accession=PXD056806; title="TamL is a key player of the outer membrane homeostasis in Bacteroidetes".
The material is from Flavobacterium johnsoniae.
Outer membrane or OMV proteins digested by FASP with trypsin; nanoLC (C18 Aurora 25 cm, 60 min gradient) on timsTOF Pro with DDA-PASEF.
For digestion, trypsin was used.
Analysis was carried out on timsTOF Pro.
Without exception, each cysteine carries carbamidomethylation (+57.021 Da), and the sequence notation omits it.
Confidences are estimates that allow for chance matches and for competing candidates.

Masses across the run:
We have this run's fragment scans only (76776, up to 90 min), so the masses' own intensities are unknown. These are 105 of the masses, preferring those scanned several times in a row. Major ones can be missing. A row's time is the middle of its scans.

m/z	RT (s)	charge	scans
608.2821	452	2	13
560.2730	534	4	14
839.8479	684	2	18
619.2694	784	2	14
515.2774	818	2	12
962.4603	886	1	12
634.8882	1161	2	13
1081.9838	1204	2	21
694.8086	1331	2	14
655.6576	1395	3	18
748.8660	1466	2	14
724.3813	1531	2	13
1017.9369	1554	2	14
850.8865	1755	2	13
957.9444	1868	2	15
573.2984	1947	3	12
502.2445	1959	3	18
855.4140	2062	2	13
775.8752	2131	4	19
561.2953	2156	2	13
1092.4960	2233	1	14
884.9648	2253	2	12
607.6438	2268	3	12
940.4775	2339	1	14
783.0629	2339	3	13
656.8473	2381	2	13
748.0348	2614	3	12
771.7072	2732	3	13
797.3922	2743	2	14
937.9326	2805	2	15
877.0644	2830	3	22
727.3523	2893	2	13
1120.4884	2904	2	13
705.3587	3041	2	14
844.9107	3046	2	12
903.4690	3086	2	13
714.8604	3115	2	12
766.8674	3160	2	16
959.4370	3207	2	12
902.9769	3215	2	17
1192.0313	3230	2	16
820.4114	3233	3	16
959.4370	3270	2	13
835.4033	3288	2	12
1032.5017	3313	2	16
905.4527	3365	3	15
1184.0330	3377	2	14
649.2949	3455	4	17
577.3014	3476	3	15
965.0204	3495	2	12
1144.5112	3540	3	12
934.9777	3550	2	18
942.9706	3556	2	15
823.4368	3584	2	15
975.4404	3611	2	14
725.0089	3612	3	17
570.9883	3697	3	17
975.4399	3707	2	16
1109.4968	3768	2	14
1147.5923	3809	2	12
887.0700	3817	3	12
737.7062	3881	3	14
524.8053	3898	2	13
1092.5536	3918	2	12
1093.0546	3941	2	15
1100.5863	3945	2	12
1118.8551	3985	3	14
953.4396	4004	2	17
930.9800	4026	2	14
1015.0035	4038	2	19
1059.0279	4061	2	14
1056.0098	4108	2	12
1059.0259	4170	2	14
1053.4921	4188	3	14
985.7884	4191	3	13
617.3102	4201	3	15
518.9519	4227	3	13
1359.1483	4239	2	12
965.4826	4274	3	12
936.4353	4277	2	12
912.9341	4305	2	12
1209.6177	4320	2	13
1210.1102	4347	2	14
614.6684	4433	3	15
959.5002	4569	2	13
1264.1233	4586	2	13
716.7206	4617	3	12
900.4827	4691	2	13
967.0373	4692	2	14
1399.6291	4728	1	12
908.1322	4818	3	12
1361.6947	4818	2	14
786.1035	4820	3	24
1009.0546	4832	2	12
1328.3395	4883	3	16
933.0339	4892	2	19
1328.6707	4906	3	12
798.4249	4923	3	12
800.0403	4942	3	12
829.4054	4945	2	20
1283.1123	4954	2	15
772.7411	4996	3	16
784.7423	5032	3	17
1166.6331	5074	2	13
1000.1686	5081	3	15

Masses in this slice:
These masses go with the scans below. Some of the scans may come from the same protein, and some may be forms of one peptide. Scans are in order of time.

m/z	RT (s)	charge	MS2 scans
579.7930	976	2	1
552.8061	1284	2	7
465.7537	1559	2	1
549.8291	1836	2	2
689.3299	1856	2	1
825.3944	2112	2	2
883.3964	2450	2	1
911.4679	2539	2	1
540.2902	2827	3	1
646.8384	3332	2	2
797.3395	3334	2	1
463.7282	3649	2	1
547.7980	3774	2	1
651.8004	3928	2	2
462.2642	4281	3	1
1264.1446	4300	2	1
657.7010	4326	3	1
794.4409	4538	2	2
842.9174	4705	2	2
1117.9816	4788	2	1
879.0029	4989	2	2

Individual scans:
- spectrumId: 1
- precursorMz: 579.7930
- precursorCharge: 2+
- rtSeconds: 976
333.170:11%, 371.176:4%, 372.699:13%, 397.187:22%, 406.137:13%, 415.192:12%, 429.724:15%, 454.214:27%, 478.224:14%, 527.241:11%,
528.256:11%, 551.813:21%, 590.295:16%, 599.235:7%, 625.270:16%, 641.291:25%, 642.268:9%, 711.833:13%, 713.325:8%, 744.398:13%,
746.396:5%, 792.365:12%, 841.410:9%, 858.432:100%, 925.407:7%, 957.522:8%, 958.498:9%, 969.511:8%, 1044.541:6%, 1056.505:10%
Assigned peaks:
y7: 744.40
y7 2+: 372.70
y8 +N: 858.43
y8 2+: 429.72
y9 +V: 957.52
y10 +S: 1044.54
b4: 415.19
b7 +PNS: 713.33
y8-NH3: 841.41
b4-H2O: 397.19
ID: NSVNPNSIDAK, probability 0.65
Source protein: Hypothetical lipoprotein (Fjoh_3066, A5FFE1), if the peptide is right

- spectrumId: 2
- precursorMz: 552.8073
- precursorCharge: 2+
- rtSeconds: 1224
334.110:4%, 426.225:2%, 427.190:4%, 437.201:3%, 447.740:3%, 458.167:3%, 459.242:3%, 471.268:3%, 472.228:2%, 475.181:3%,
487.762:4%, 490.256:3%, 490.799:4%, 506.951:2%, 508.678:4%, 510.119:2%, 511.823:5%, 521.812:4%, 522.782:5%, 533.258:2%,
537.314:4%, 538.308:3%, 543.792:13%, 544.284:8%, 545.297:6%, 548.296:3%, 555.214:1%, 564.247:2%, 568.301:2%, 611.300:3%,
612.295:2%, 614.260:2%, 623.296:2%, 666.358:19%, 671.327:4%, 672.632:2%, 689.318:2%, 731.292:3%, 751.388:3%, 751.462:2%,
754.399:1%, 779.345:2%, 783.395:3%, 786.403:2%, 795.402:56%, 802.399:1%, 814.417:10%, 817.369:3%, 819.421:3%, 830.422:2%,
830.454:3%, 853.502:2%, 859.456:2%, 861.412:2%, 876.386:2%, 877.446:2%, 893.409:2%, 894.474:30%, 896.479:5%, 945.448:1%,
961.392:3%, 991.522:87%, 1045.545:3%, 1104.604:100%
Assigned peaks: nothing assigned
ID: none found

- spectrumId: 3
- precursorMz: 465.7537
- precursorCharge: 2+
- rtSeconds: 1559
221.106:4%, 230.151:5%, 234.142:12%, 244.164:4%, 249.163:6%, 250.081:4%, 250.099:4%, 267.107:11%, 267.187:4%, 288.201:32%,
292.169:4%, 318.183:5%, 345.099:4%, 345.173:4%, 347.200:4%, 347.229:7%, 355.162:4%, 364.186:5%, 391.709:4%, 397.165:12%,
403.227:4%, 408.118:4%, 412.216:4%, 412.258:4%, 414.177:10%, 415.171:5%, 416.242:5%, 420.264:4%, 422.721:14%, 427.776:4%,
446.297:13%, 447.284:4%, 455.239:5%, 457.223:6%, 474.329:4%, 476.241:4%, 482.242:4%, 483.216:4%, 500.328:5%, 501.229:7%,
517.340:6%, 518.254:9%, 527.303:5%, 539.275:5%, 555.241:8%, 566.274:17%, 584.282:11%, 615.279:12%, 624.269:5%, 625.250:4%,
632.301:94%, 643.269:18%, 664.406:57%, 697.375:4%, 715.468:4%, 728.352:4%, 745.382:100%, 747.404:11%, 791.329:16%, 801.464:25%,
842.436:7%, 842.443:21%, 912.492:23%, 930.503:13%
Assigned peaks:
y2 +SK: 234.14
y3 +L: 347.23
y4 +V: 446.30
y5 +A: 517.34
y6 +F: 664.41
y7 +H: 801.46
b2 +EH: 267.11
b3 +F: 414.18
b5 +AV: 584.28
b6 +L: 697.38
b5-H2O: 566.27
precursor: 930.50
internal FAV: 318.18
internal HFAV: 455.24
ID: EHFAVLSK, probability 0.99
Source protein: Hypothetical lipoprotein (Fjoh_3066, A5FFE1)
Apparently also in the isolation window: SPLNDDLR/2 at m/z 465.24, with y2 288.20, y3 403.23, b4 412.22, y4 518.25, y5 632.30, y6 745.38, y7 842.44

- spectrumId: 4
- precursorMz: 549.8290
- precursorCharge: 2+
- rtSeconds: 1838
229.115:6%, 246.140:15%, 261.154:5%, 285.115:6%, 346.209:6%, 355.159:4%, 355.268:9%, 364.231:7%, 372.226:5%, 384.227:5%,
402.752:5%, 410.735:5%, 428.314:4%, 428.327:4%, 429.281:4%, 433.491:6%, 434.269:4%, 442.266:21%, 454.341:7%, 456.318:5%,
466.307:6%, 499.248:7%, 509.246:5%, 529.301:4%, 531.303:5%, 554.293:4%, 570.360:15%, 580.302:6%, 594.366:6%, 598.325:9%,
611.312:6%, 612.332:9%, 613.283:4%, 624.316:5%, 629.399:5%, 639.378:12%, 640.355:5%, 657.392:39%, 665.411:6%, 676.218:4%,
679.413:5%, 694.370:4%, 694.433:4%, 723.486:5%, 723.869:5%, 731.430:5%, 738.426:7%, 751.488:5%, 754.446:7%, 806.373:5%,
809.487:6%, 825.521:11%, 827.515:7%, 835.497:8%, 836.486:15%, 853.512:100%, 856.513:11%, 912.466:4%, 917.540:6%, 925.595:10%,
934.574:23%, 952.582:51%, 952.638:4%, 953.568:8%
Assigned peaks:
y6: 529.30
y7 +K: 657.39
b5: 442.27
b6 +K: 570.36
y7-H2O: 639.38
y7-NH3: 640.36
ID: VISAAKTGIPAA, probability 0.60
Source protein: Uncharacterized protein (BKM63_14430, A0A1J7BSY3), if the peptide is right

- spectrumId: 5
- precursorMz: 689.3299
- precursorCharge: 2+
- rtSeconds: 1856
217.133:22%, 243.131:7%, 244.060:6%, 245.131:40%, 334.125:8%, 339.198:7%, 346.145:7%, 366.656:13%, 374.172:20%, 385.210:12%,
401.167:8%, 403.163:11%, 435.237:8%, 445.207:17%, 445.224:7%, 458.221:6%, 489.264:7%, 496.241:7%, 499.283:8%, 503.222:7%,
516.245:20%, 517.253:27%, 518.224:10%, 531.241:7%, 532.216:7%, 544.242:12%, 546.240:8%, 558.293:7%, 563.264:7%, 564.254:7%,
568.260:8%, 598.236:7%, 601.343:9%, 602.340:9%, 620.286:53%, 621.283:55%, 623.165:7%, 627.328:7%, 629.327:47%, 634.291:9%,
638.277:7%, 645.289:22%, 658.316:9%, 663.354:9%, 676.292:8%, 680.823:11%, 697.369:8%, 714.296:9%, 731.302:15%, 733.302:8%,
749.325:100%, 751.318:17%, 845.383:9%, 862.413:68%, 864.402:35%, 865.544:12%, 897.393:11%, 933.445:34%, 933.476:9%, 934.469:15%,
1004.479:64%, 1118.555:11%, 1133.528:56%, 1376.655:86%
Assigned peaks:
y4: 563.26
y5 +G: 620.29
y6 +E: 749.33
y7 +I: 862.41
y8 +A: 933.45
y9 +A: 1004.48
y10 +E: 1133.53
b2 +LM: 245.13
b3 +E: 374.17
b4 +A: 445.21
b5 +A: 516.25
b6 +I: 629.33
y4-NH3: 546.24
y6-H2O: 731.30
y6-NH3 2+: 366.66
y7-NH3: 845.38
y8-H2O 2+: 458.22
a2: 217.13
precursor-NH3 2+: 680.82
internal IE: 243.13
internal EAAI: 385.21
internal MEAA: 403.16
ID: LMEAAIEGCQQK, probability 0.99
Source protein: ElaA protein (SAMN05444388_104287, A0A1M5MTH6)

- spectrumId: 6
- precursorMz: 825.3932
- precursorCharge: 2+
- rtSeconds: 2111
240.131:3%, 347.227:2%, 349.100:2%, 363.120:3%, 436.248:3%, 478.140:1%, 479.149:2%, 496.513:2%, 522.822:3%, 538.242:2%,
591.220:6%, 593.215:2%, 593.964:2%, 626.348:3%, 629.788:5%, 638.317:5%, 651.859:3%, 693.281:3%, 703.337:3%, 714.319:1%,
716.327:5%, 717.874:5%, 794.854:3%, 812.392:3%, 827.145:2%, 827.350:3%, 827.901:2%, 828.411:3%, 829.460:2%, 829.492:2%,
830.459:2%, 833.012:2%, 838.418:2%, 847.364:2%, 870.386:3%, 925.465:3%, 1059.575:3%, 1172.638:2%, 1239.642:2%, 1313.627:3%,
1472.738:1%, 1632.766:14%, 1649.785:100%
Assigned peaks:
y8: 829.49
y10 +TE: 1059.58
y11 +L: 1172.64
b3 +CGM: 349.10
b4 +E: 478.14
b5 +L: 591.22
y14-NH3: 1472.74
precursor: 1649.79
ID: CGMELTEPVKETAGK, probability 0.90
Source protein: Hypothetical lipoprotein (Fjoh_3066, A5FFE1)

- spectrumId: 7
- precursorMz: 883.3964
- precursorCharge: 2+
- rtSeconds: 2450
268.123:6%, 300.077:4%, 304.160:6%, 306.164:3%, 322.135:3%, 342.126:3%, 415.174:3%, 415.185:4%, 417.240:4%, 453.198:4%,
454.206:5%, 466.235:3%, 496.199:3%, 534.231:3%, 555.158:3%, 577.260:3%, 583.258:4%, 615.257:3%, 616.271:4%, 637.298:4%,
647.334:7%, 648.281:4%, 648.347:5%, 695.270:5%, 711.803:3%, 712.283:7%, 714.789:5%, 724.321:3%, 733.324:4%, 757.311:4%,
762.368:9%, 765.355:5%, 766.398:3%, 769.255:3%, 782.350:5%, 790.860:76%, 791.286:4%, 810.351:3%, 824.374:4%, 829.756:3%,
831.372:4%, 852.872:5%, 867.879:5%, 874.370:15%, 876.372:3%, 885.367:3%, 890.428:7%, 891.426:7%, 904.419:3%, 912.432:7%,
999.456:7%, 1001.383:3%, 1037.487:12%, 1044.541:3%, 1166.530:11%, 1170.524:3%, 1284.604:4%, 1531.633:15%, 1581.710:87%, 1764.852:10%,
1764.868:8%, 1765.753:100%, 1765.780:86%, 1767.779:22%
Assigned peaks:
y2 +ER: 304.16
y3 +I: 417.24
y5 +ET: 647.33
y6 +D: 762.37
y7 +Q: 890.43
y8 +F: 1037.49
y9 +E: 1166.53
y10 2+ +E: 648.28
y13 2+ +PST: 790.86
b8: 876.37
y12-H2O 2+: 733.32
y13-NH3 2+: 782.35
b7-NH3: 712.28
precursor: 1765.78
y7 13C: 891.43
ID: NAPSTEEFQDETIER, probability 0.99
Source protein: asparagine synthase (glutamine-hydrolyzing) (SAMN05444388_1069, A0A1M5PR54)
Apparently also in the isolation window: FSSCGGGGGSFGAGGGFGSR/2 at m/z 883.37, with y10 912.43, y11 999.46, y14 1170.52, y18 1531.63

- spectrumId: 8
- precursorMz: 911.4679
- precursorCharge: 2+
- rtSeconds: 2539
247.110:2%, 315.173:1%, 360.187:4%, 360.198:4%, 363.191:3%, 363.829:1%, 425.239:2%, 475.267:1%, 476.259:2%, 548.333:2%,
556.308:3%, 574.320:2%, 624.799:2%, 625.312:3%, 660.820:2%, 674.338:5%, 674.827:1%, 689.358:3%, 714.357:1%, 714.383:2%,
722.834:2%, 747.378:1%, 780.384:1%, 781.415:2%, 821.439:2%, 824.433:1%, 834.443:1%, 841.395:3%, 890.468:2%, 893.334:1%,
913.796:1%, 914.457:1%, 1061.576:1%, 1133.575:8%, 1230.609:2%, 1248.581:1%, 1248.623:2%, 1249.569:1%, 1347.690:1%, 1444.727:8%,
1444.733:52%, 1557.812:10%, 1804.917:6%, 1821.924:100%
Assigned peaks: nothing assigned
ID: no peptide assigned

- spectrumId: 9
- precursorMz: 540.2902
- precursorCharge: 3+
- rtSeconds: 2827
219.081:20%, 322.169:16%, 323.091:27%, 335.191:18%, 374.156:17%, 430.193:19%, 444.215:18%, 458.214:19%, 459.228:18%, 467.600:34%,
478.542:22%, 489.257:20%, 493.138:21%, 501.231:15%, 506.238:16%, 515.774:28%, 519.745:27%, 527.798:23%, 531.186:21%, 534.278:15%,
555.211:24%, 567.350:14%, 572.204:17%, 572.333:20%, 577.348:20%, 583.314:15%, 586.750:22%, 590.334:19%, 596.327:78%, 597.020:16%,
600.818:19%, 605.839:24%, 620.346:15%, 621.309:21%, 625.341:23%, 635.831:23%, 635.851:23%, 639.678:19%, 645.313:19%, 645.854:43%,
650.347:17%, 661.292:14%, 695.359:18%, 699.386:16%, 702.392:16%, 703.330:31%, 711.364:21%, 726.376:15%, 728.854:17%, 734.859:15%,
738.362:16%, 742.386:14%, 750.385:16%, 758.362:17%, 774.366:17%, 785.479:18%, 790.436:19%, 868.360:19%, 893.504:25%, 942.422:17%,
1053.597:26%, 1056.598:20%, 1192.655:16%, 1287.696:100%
Assigned peaks:
y5: 590.33
y10: 1053.60
y12 +PH: 1287.70
y13 3+ +I: 467.60
b2 +SM: 219.08
b6: 703.33
b7 +A: 774.37
y12-NH3 2+: 635.83
precursor-H2O 3+: 534.28
ID: SMIPHHAAAILMAQK, probability 0.90
Source protein: DUF305 domain-containing protein (Fjoh_3077, A5FFC3)

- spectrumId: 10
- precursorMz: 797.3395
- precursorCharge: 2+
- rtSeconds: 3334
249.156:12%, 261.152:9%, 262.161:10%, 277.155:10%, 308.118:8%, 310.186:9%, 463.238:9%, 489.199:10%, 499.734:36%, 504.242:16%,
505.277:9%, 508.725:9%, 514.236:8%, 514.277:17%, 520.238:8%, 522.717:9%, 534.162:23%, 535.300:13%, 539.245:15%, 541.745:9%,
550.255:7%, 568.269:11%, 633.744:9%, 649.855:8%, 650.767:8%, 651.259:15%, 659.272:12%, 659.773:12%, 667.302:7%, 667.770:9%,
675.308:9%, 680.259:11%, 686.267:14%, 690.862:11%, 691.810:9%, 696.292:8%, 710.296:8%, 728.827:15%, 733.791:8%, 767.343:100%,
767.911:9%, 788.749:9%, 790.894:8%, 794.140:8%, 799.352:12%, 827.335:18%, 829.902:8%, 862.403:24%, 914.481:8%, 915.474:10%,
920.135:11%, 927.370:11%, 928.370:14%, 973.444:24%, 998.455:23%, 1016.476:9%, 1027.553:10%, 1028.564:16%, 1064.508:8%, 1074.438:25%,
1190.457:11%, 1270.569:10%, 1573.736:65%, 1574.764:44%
Assigned peaks:
y3 +GGK: 261.15
y5 +YD: 539.25
y7 +PM: 767.34
y8 +C: 927.37
y9 +F: 1074.44
y11 2+ +QD: 659.27
b2 +LY: 277.16
b4 +QD: 520.24
b5 +F: 667.30
b6 +C: 827.34
a2: 249.16
y11 2+ 13C: 659.77
ID: LYQDFCPMYDGGK, probability 0.99
Source protein: Hypothetical lipoprotein (Fjoh_3066, A5FFE1)

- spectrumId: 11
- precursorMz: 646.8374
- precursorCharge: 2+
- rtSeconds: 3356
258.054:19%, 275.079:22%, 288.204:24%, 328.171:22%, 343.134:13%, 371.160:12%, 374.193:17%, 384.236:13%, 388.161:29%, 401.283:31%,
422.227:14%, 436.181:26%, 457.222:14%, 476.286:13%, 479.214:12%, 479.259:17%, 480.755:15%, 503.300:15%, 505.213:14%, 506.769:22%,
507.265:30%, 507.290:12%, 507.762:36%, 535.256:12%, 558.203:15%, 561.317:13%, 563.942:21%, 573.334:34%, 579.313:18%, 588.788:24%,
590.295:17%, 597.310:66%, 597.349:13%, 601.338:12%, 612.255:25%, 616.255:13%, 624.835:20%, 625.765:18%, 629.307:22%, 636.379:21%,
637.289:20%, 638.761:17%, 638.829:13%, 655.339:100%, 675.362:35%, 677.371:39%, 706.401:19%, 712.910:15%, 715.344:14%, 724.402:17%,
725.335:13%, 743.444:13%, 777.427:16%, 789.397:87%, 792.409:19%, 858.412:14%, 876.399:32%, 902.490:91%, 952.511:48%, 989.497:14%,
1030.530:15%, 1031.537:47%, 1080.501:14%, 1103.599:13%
Assigned peaks:
y2 +LR: 288.20
y3 +L: 401.28
y4 +C: 561.32
y5 +N: 675.36
y6 +N: 789.40
y7 +L: 902.49
y8 +Q: 1030.53
y9 2+ +Y: 597.31
y8-NH3 2+: 507.27
y9-NH3 2+: 588.79
b6-NH3: 715.34
y8-NH3 2+ 13C: 507.76
ID: VYQLNNCLLR, probability 0.90
Source protein: Hypothetical lipoprotein (Fjoh_4720, A5FAP7)

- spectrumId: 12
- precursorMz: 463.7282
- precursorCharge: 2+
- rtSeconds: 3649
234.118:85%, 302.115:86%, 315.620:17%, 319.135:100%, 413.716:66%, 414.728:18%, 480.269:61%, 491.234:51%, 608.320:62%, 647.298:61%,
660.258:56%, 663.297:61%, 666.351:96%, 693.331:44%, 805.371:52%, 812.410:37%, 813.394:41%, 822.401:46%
Assigned peaks:
y3 +WFK: 480.27
y4 +Q: 608.32
y6 +FG: 812.41
b3 +NFG: 319.14
b3-NH3: 302.12
ID: NFGQWFK, probability 0.90
Source protein: Glycosyl transferase family 2 (SAMN05444388_105261, A0A1M5P8C9)

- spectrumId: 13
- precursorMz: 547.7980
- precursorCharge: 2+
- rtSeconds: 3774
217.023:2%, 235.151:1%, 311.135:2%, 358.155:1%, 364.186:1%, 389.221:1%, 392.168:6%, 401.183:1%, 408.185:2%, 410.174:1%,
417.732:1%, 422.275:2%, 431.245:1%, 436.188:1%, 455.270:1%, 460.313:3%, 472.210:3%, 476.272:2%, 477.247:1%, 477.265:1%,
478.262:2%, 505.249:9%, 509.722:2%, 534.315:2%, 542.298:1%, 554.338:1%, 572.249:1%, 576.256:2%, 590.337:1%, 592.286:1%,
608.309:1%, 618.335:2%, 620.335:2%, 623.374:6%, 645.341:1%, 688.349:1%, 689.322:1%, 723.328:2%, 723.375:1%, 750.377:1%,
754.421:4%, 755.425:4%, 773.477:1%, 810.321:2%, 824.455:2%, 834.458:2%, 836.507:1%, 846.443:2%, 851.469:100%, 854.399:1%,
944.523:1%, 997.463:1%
Assigned peaks:
y4: 460.31
y5 +Y: 623.37
y6 +M: 754.42
y7 +P: 851.47
y7-NH3: 834.46
y7-NH3 2+: 417.73
internal PMYL: 505.25
internal PMYLL: 618.34
ID: SGVPMYLLSK, probability 0.90
Source protein: asparagine synthase (glutamine-hydrolyzing) (SAMN05444388_1069, A0A1M5PR54)

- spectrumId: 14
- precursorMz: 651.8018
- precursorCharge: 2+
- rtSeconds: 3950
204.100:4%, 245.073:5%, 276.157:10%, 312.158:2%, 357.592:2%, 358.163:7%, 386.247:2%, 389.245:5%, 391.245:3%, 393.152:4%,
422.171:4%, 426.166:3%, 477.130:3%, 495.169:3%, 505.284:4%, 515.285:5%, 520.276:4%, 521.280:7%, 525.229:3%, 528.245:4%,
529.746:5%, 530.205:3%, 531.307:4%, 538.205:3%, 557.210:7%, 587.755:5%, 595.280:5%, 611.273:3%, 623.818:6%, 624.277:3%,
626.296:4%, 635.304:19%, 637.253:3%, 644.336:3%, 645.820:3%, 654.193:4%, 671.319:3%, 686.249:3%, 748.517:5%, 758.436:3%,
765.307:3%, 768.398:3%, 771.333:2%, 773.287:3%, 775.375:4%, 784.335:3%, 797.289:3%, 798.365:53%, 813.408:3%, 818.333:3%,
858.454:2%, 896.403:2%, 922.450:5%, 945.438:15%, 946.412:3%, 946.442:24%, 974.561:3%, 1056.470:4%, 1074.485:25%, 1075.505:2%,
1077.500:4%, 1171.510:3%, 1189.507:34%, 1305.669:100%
Assigned peaks:
y6: 798.37
y7 +F: 945.44
y8 +E: 1074.49
b3 +DIE: 358.16
y8-H2O: 1056.47
ID: DIEFTSNYWK, probability 0.40
Source protein: HEPN domain-containing protein (Fjoh_3719, A5FDI4), if the peptide is right

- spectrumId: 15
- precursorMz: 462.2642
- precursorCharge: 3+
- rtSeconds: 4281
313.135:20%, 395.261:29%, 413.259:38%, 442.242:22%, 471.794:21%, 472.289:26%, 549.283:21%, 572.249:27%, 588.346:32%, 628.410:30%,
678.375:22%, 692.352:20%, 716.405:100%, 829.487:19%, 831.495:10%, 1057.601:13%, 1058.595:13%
Assigned peaks:
y5: 588.35
y6 +Q: 716.41
y7 +L: 829.49
y8 2+ +I: 471.79
y9 +D: 1057.60
internal GEVR: 442.24
y9 13C: 1058.60
ID: DLVDILQGEVRK, probability 0.90
Source protein: Ribosome-binding factor A (rbfA, A5FL10)

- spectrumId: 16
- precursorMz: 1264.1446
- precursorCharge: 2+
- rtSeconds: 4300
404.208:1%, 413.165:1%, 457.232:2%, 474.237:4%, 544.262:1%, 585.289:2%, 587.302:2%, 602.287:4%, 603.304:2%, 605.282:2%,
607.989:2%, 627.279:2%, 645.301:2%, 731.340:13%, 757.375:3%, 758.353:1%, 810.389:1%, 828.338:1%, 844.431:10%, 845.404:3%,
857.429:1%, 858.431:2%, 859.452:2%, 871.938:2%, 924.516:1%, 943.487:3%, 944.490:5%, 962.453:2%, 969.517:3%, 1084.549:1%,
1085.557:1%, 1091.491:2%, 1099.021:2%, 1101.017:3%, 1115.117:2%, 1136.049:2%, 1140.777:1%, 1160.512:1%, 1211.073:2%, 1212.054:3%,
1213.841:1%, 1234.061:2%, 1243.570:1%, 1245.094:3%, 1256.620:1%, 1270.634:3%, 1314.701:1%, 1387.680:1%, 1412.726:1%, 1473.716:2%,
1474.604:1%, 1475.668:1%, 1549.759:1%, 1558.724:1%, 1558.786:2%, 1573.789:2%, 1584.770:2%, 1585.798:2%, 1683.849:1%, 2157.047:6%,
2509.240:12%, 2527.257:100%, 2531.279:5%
Assigned peaks:
y4: 474.24
y6 +EQ: 731.34
y7 +I: 844.43
y8 +V: 943.49
y14: 1558.72
y20 2+: 1101.02
b7: 757.38
b9 +VL: 969.52
b10 +D: 1084.55
b12 +GE: 1270.63
b15 +NSI: 1584.77
b16 +V: 1683.85
precursor: 2527.26
b10 13C: 1085.56
ID: NVIVSDEVLDGENSIVIEQANNR, probability 0.90
Source protein: N-succinylornithine carbamoyltransferase (argF', A5FEC2)

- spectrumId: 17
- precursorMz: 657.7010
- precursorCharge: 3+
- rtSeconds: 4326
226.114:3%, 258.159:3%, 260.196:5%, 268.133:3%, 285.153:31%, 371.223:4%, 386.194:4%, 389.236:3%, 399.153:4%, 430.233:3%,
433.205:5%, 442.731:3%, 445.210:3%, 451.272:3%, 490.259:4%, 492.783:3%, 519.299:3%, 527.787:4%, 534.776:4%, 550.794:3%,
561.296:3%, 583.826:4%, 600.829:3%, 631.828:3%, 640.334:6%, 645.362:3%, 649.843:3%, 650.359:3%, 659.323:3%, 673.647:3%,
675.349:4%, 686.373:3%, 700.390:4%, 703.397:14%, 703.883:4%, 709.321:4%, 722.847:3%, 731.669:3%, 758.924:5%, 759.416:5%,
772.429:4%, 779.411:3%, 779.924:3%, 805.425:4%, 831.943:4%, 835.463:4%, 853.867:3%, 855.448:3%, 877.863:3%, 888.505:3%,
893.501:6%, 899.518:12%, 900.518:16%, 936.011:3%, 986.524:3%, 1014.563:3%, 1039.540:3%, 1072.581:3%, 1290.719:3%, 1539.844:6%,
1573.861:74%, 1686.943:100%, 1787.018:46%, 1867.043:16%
Assigned peaks:
y2 +IK: 260.20
y3 +E: 389.24
y6 +NTV: 703.40
y8 +PV: 899.52
y13 2+: 758.92
y14 +G: 1573.86
y15 +I: 1686.94
y16 2+ +V: 893.50
b3 +NAV: 285.15
b10: 1072.58
y3-H2O: 371.22
y6-NH3: 686.37
y15-NH3 2+: 835.46
b3-NH3: 268.13
b10-H2O 2+: 527.79
internal GLDF: 433.21
ID: NAVIGLDFKNPVNTVEIK, probability 0.90
Source protein: Hypothetical lipoprotein (Fjoh_4720, A5FAP7)

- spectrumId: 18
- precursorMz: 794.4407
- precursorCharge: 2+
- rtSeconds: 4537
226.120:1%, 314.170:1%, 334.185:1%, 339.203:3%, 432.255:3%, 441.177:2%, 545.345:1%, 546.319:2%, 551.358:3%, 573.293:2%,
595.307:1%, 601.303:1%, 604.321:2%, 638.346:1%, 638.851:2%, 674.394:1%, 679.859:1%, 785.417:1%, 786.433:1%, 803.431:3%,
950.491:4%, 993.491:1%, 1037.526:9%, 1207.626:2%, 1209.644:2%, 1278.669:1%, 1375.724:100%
Assigned peaks:
y4: 432.26
y5 +I: 545.35
y6 +E: 674.39
y7 +E: 803.43
y8 +F: 950.49
y9 +S: 1037.53
y11 +GL: 1207.63
y11 2+: 604.32
y12 +A: 1278.67
y13 +P: 1375.72
b6: 551.36
y7-H2O: 785.42
y11-H2O 2+: 595.31
y13-NH3 2+: 679.86
internal PAG: 226.12
internal PAGL: 339.20
ID: LVPAGLSFEEISIGR, probability 0.99
Source protein: ElaA protein (SAMN05444388_104287, A0A1M5MTH6)

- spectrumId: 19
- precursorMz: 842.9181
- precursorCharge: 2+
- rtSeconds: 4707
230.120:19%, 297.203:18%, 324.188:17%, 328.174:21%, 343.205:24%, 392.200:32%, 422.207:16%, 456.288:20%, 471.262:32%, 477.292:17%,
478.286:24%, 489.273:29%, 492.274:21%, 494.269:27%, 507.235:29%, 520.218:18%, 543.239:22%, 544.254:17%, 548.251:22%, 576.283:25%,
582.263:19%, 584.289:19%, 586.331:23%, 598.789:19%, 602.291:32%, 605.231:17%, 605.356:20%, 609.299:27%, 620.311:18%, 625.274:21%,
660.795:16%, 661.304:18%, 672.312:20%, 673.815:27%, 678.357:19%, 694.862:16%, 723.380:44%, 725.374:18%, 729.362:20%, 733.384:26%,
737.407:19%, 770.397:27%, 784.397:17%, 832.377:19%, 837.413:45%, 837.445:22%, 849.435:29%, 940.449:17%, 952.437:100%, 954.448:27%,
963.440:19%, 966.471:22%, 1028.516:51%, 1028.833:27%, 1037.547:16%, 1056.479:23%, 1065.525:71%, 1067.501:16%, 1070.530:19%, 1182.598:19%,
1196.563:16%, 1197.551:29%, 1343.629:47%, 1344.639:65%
Assigned peaks:
y4: 494.27
y5 +D: 609.30
y7 +DI: 837.41
y8 +D: 952.44
y9 +I: 1065.53
y10 +M: 1196.56
y10 2+: 598.79
y11 +F: 1343.63
y11 2+: 672.31
b4: 489.27
b5 +M: 620.31
b6 +I: 733.38
b8 +DD: 963.44
b3-H2O: 324.19
b4-H2O: 471.26
b5-H2O: 602.29
internal IFM: 392.20
y11 13C: 1344.64
ID: EVIFMIDDIDGVYR, probability 0.99
Source protein: Transcriptional regulator (BKM63_18305, A0A1B2U4Y1)

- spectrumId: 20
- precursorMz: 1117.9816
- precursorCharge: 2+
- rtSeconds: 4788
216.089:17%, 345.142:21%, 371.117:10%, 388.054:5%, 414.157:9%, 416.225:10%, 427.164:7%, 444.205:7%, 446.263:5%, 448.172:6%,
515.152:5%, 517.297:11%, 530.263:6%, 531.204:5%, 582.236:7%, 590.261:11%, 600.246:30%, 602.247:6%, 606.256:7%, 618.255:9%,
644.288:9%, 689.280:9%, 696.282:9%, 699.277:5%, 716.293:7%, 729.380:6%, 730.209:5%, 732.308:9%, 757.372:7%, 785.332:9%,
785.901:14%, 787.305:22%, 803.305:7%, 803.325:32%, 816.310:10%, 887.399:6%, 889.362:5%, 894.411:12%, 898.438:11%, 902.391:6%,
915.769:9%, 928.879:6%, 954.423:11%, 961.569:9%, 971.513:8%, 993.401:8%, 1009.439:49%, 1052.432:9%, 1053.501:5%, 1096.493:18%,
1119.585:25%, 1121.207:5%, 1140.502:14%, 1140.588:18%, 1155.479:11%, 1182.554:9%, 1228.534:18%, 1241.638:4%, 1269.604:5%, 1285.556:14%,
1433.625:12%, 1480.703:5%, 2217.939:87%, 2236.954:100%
Assigned peaks:
y4: 446.26
y5 +A: 517.30
y8 +FDD: 894.41
y9 +D: 1009.44
y11 +FE: 1285.56
y15 2+: 902.39
b3 +SQE: 345.14
b5 +SW: 618.26
b6 +N: 732.31
b7 +A: 803.33
b4-H2O: 414.16
b5-H2O: 600.25
b7-H2O: 785.33
ID: SQESWNAFFEDFDDADLAK, probability 0.99
Source protein: Uncharacterized damage-inducible protein DinB (Forms a four-helix bundle) (SAMN05444388_102491, A0A1M5JE78)

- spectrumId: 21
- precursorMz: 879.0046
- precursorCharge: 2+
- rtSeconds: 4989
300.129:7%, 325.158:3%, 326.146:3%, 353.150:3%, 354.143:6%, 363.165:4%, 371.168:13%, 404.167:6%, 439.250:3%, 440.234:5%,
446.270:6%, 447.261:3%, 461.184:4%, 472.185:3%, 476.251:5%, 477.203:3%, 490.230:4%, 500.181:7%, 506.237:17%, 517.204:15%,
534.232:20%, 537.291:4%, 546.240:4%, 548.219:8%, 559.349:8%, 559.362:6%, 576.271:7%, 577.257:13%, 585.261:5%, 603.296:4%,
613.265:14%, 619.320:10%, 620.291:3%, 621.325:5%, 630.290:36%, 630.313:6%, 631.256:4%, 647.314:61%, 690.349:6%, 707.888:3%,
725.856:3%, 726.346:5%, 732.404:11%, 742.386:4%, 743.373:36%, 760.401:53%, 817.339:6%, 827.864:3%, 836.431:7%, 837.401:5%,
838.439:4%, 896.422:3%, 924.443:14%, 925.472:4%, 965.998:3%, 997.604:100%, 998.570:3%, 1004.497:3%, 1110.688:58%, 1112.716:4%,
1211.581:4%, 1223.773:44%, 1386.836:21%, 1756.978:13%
Assigned peaks:
y4: 446.27
y5 +L: 559.36
y9: 997.60
y10 +I: 1110.69
y11 +I: 1223.77
y12 +Y: 1386.84
b3 +GNQ: 300.13
b4 +A: 371.17
b5 +Y: 534.23
b6 +I: 647.31
b7 +I: 760.40
b4-NH3: 354.14
b5-NH3: 517.20
b6-NH3: 630.29
b7-H2O: 742.39
b7-NH3: 743.37
a5: 506.24
a6: 619.32
a7: 732.40
internal QAY: 363.17
internal QAYI: 476.25
ID: GNQAYIIPLDILGITR, probability 0.90
Source protein: Hypothetical lipoprotein (Fjoh_4720, A5FAP7)

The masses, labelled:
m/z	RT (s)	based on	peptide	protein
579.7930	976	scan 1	NSVNPNSIDAK (uncertain)	Hypothetical lipoprotein (A5FFE1), if the peptide is right
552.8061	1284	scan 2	unknown	-
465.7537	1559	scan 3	EHFAVLSK	Hypothetical lipoprotein (A5FFE1)
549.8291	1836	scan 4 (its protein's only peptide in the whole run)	VISAAKTGIPAA (uncertain)	Uncharacterized protein (A0A1J7BSY3), if the peptide is right (rests on one peptide)
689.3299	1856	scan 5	LMEAAIEGCQQK	ElaA protein (A0A1M5MTH6)
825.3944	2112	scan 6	CGMELTEPVKETAGK	Hypothetical lipoprotein (A5FFE1)
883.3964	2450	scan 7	NAPSTEEFQDETIER	asparagine synthase (glutamine-hydrolyzing) (A0A1M5PR54)
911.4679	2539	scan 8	unknown	-
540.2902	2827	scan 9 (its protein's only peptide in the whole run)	SMIPHHAAAILMAQK	DUF305 domain-containing protein (A5FFC3) (rests on one peptide)
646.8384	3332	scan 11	VYQLNNCLLR	Hypothetical lipoprotein (A5FAP7)
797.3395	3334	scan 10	LYQDFCPMYDGGK	Hypothetical lipoprotein (A5FFE1)
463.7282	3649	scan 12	NFGQWFK	Glycosyl transferase family 2 (A0A1M5P8C9)
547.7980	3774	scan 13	SGVPMYLLSK	asparagine synthase (glutamine-hydrolyzing) (A0A1M5PR54)
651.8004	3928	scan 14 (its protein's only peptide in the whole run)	DIEFTSNYWK (only a guess)	HEPN domain-containing protein (A5FDI4), if the peptide is right (rests on one peptide)
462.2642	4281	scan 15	DLVDILQGEVRK	rbfA
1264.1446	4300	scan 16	NVIVSDEVLDGENSIVIEQANNR	argF'
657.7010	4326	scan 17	NAVIGLDFKNPVNTVEIK	Hypothetical lipoprotein (A5FAP7)
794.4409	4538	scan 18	LVPAGLSFEEISIGR	ElaA protein (A0A1M5MTH6)
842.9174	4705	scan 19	EVIFMIDDIDGVYR	Transcriptional regulator (A0A1B2U4Y1)
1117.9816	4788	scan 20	SQESWNAFFEDFDDADLAK	Uncharacterized damage-inducible protein DinB (Forms a four-helix bundle) (A0A1M5JE78)
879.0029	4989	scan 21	GNQAYIIPLDILGITR	Hypothetical lipoprotein (A5FAP7)

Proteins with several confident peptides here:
- Scans 3, 6 and 10: 3 peptides of Hypothetical lipoprotein (Fjoh_3066, A5FFE1). These scans cover residues 61-75, 166-173 and 188-200 of its 230 residues. Scan 1 may belong here too.
- Scans 5 and 18: 2 peptides of ElaA protein (SAMN05444388_104287, A0A1M5MTH6). These scans cover residues 64-78 and 94-105 of its 148 residues.
- Scans 7 and 13: 2 peptides of asparagine synthase (glutamine-hydrolyzing) (SAMN05444388_1069, A0A1M5PR54). These scans cover residues 309-318 and 346-360 of its 537 residues.
- Scans 11, 17 and 21: 3 peptides of Hypothetical lipoprotein (Fjoh_4720, A5FAP7). These scans cover residues 290-307, 413-422 and 471-486 of its 503 residues.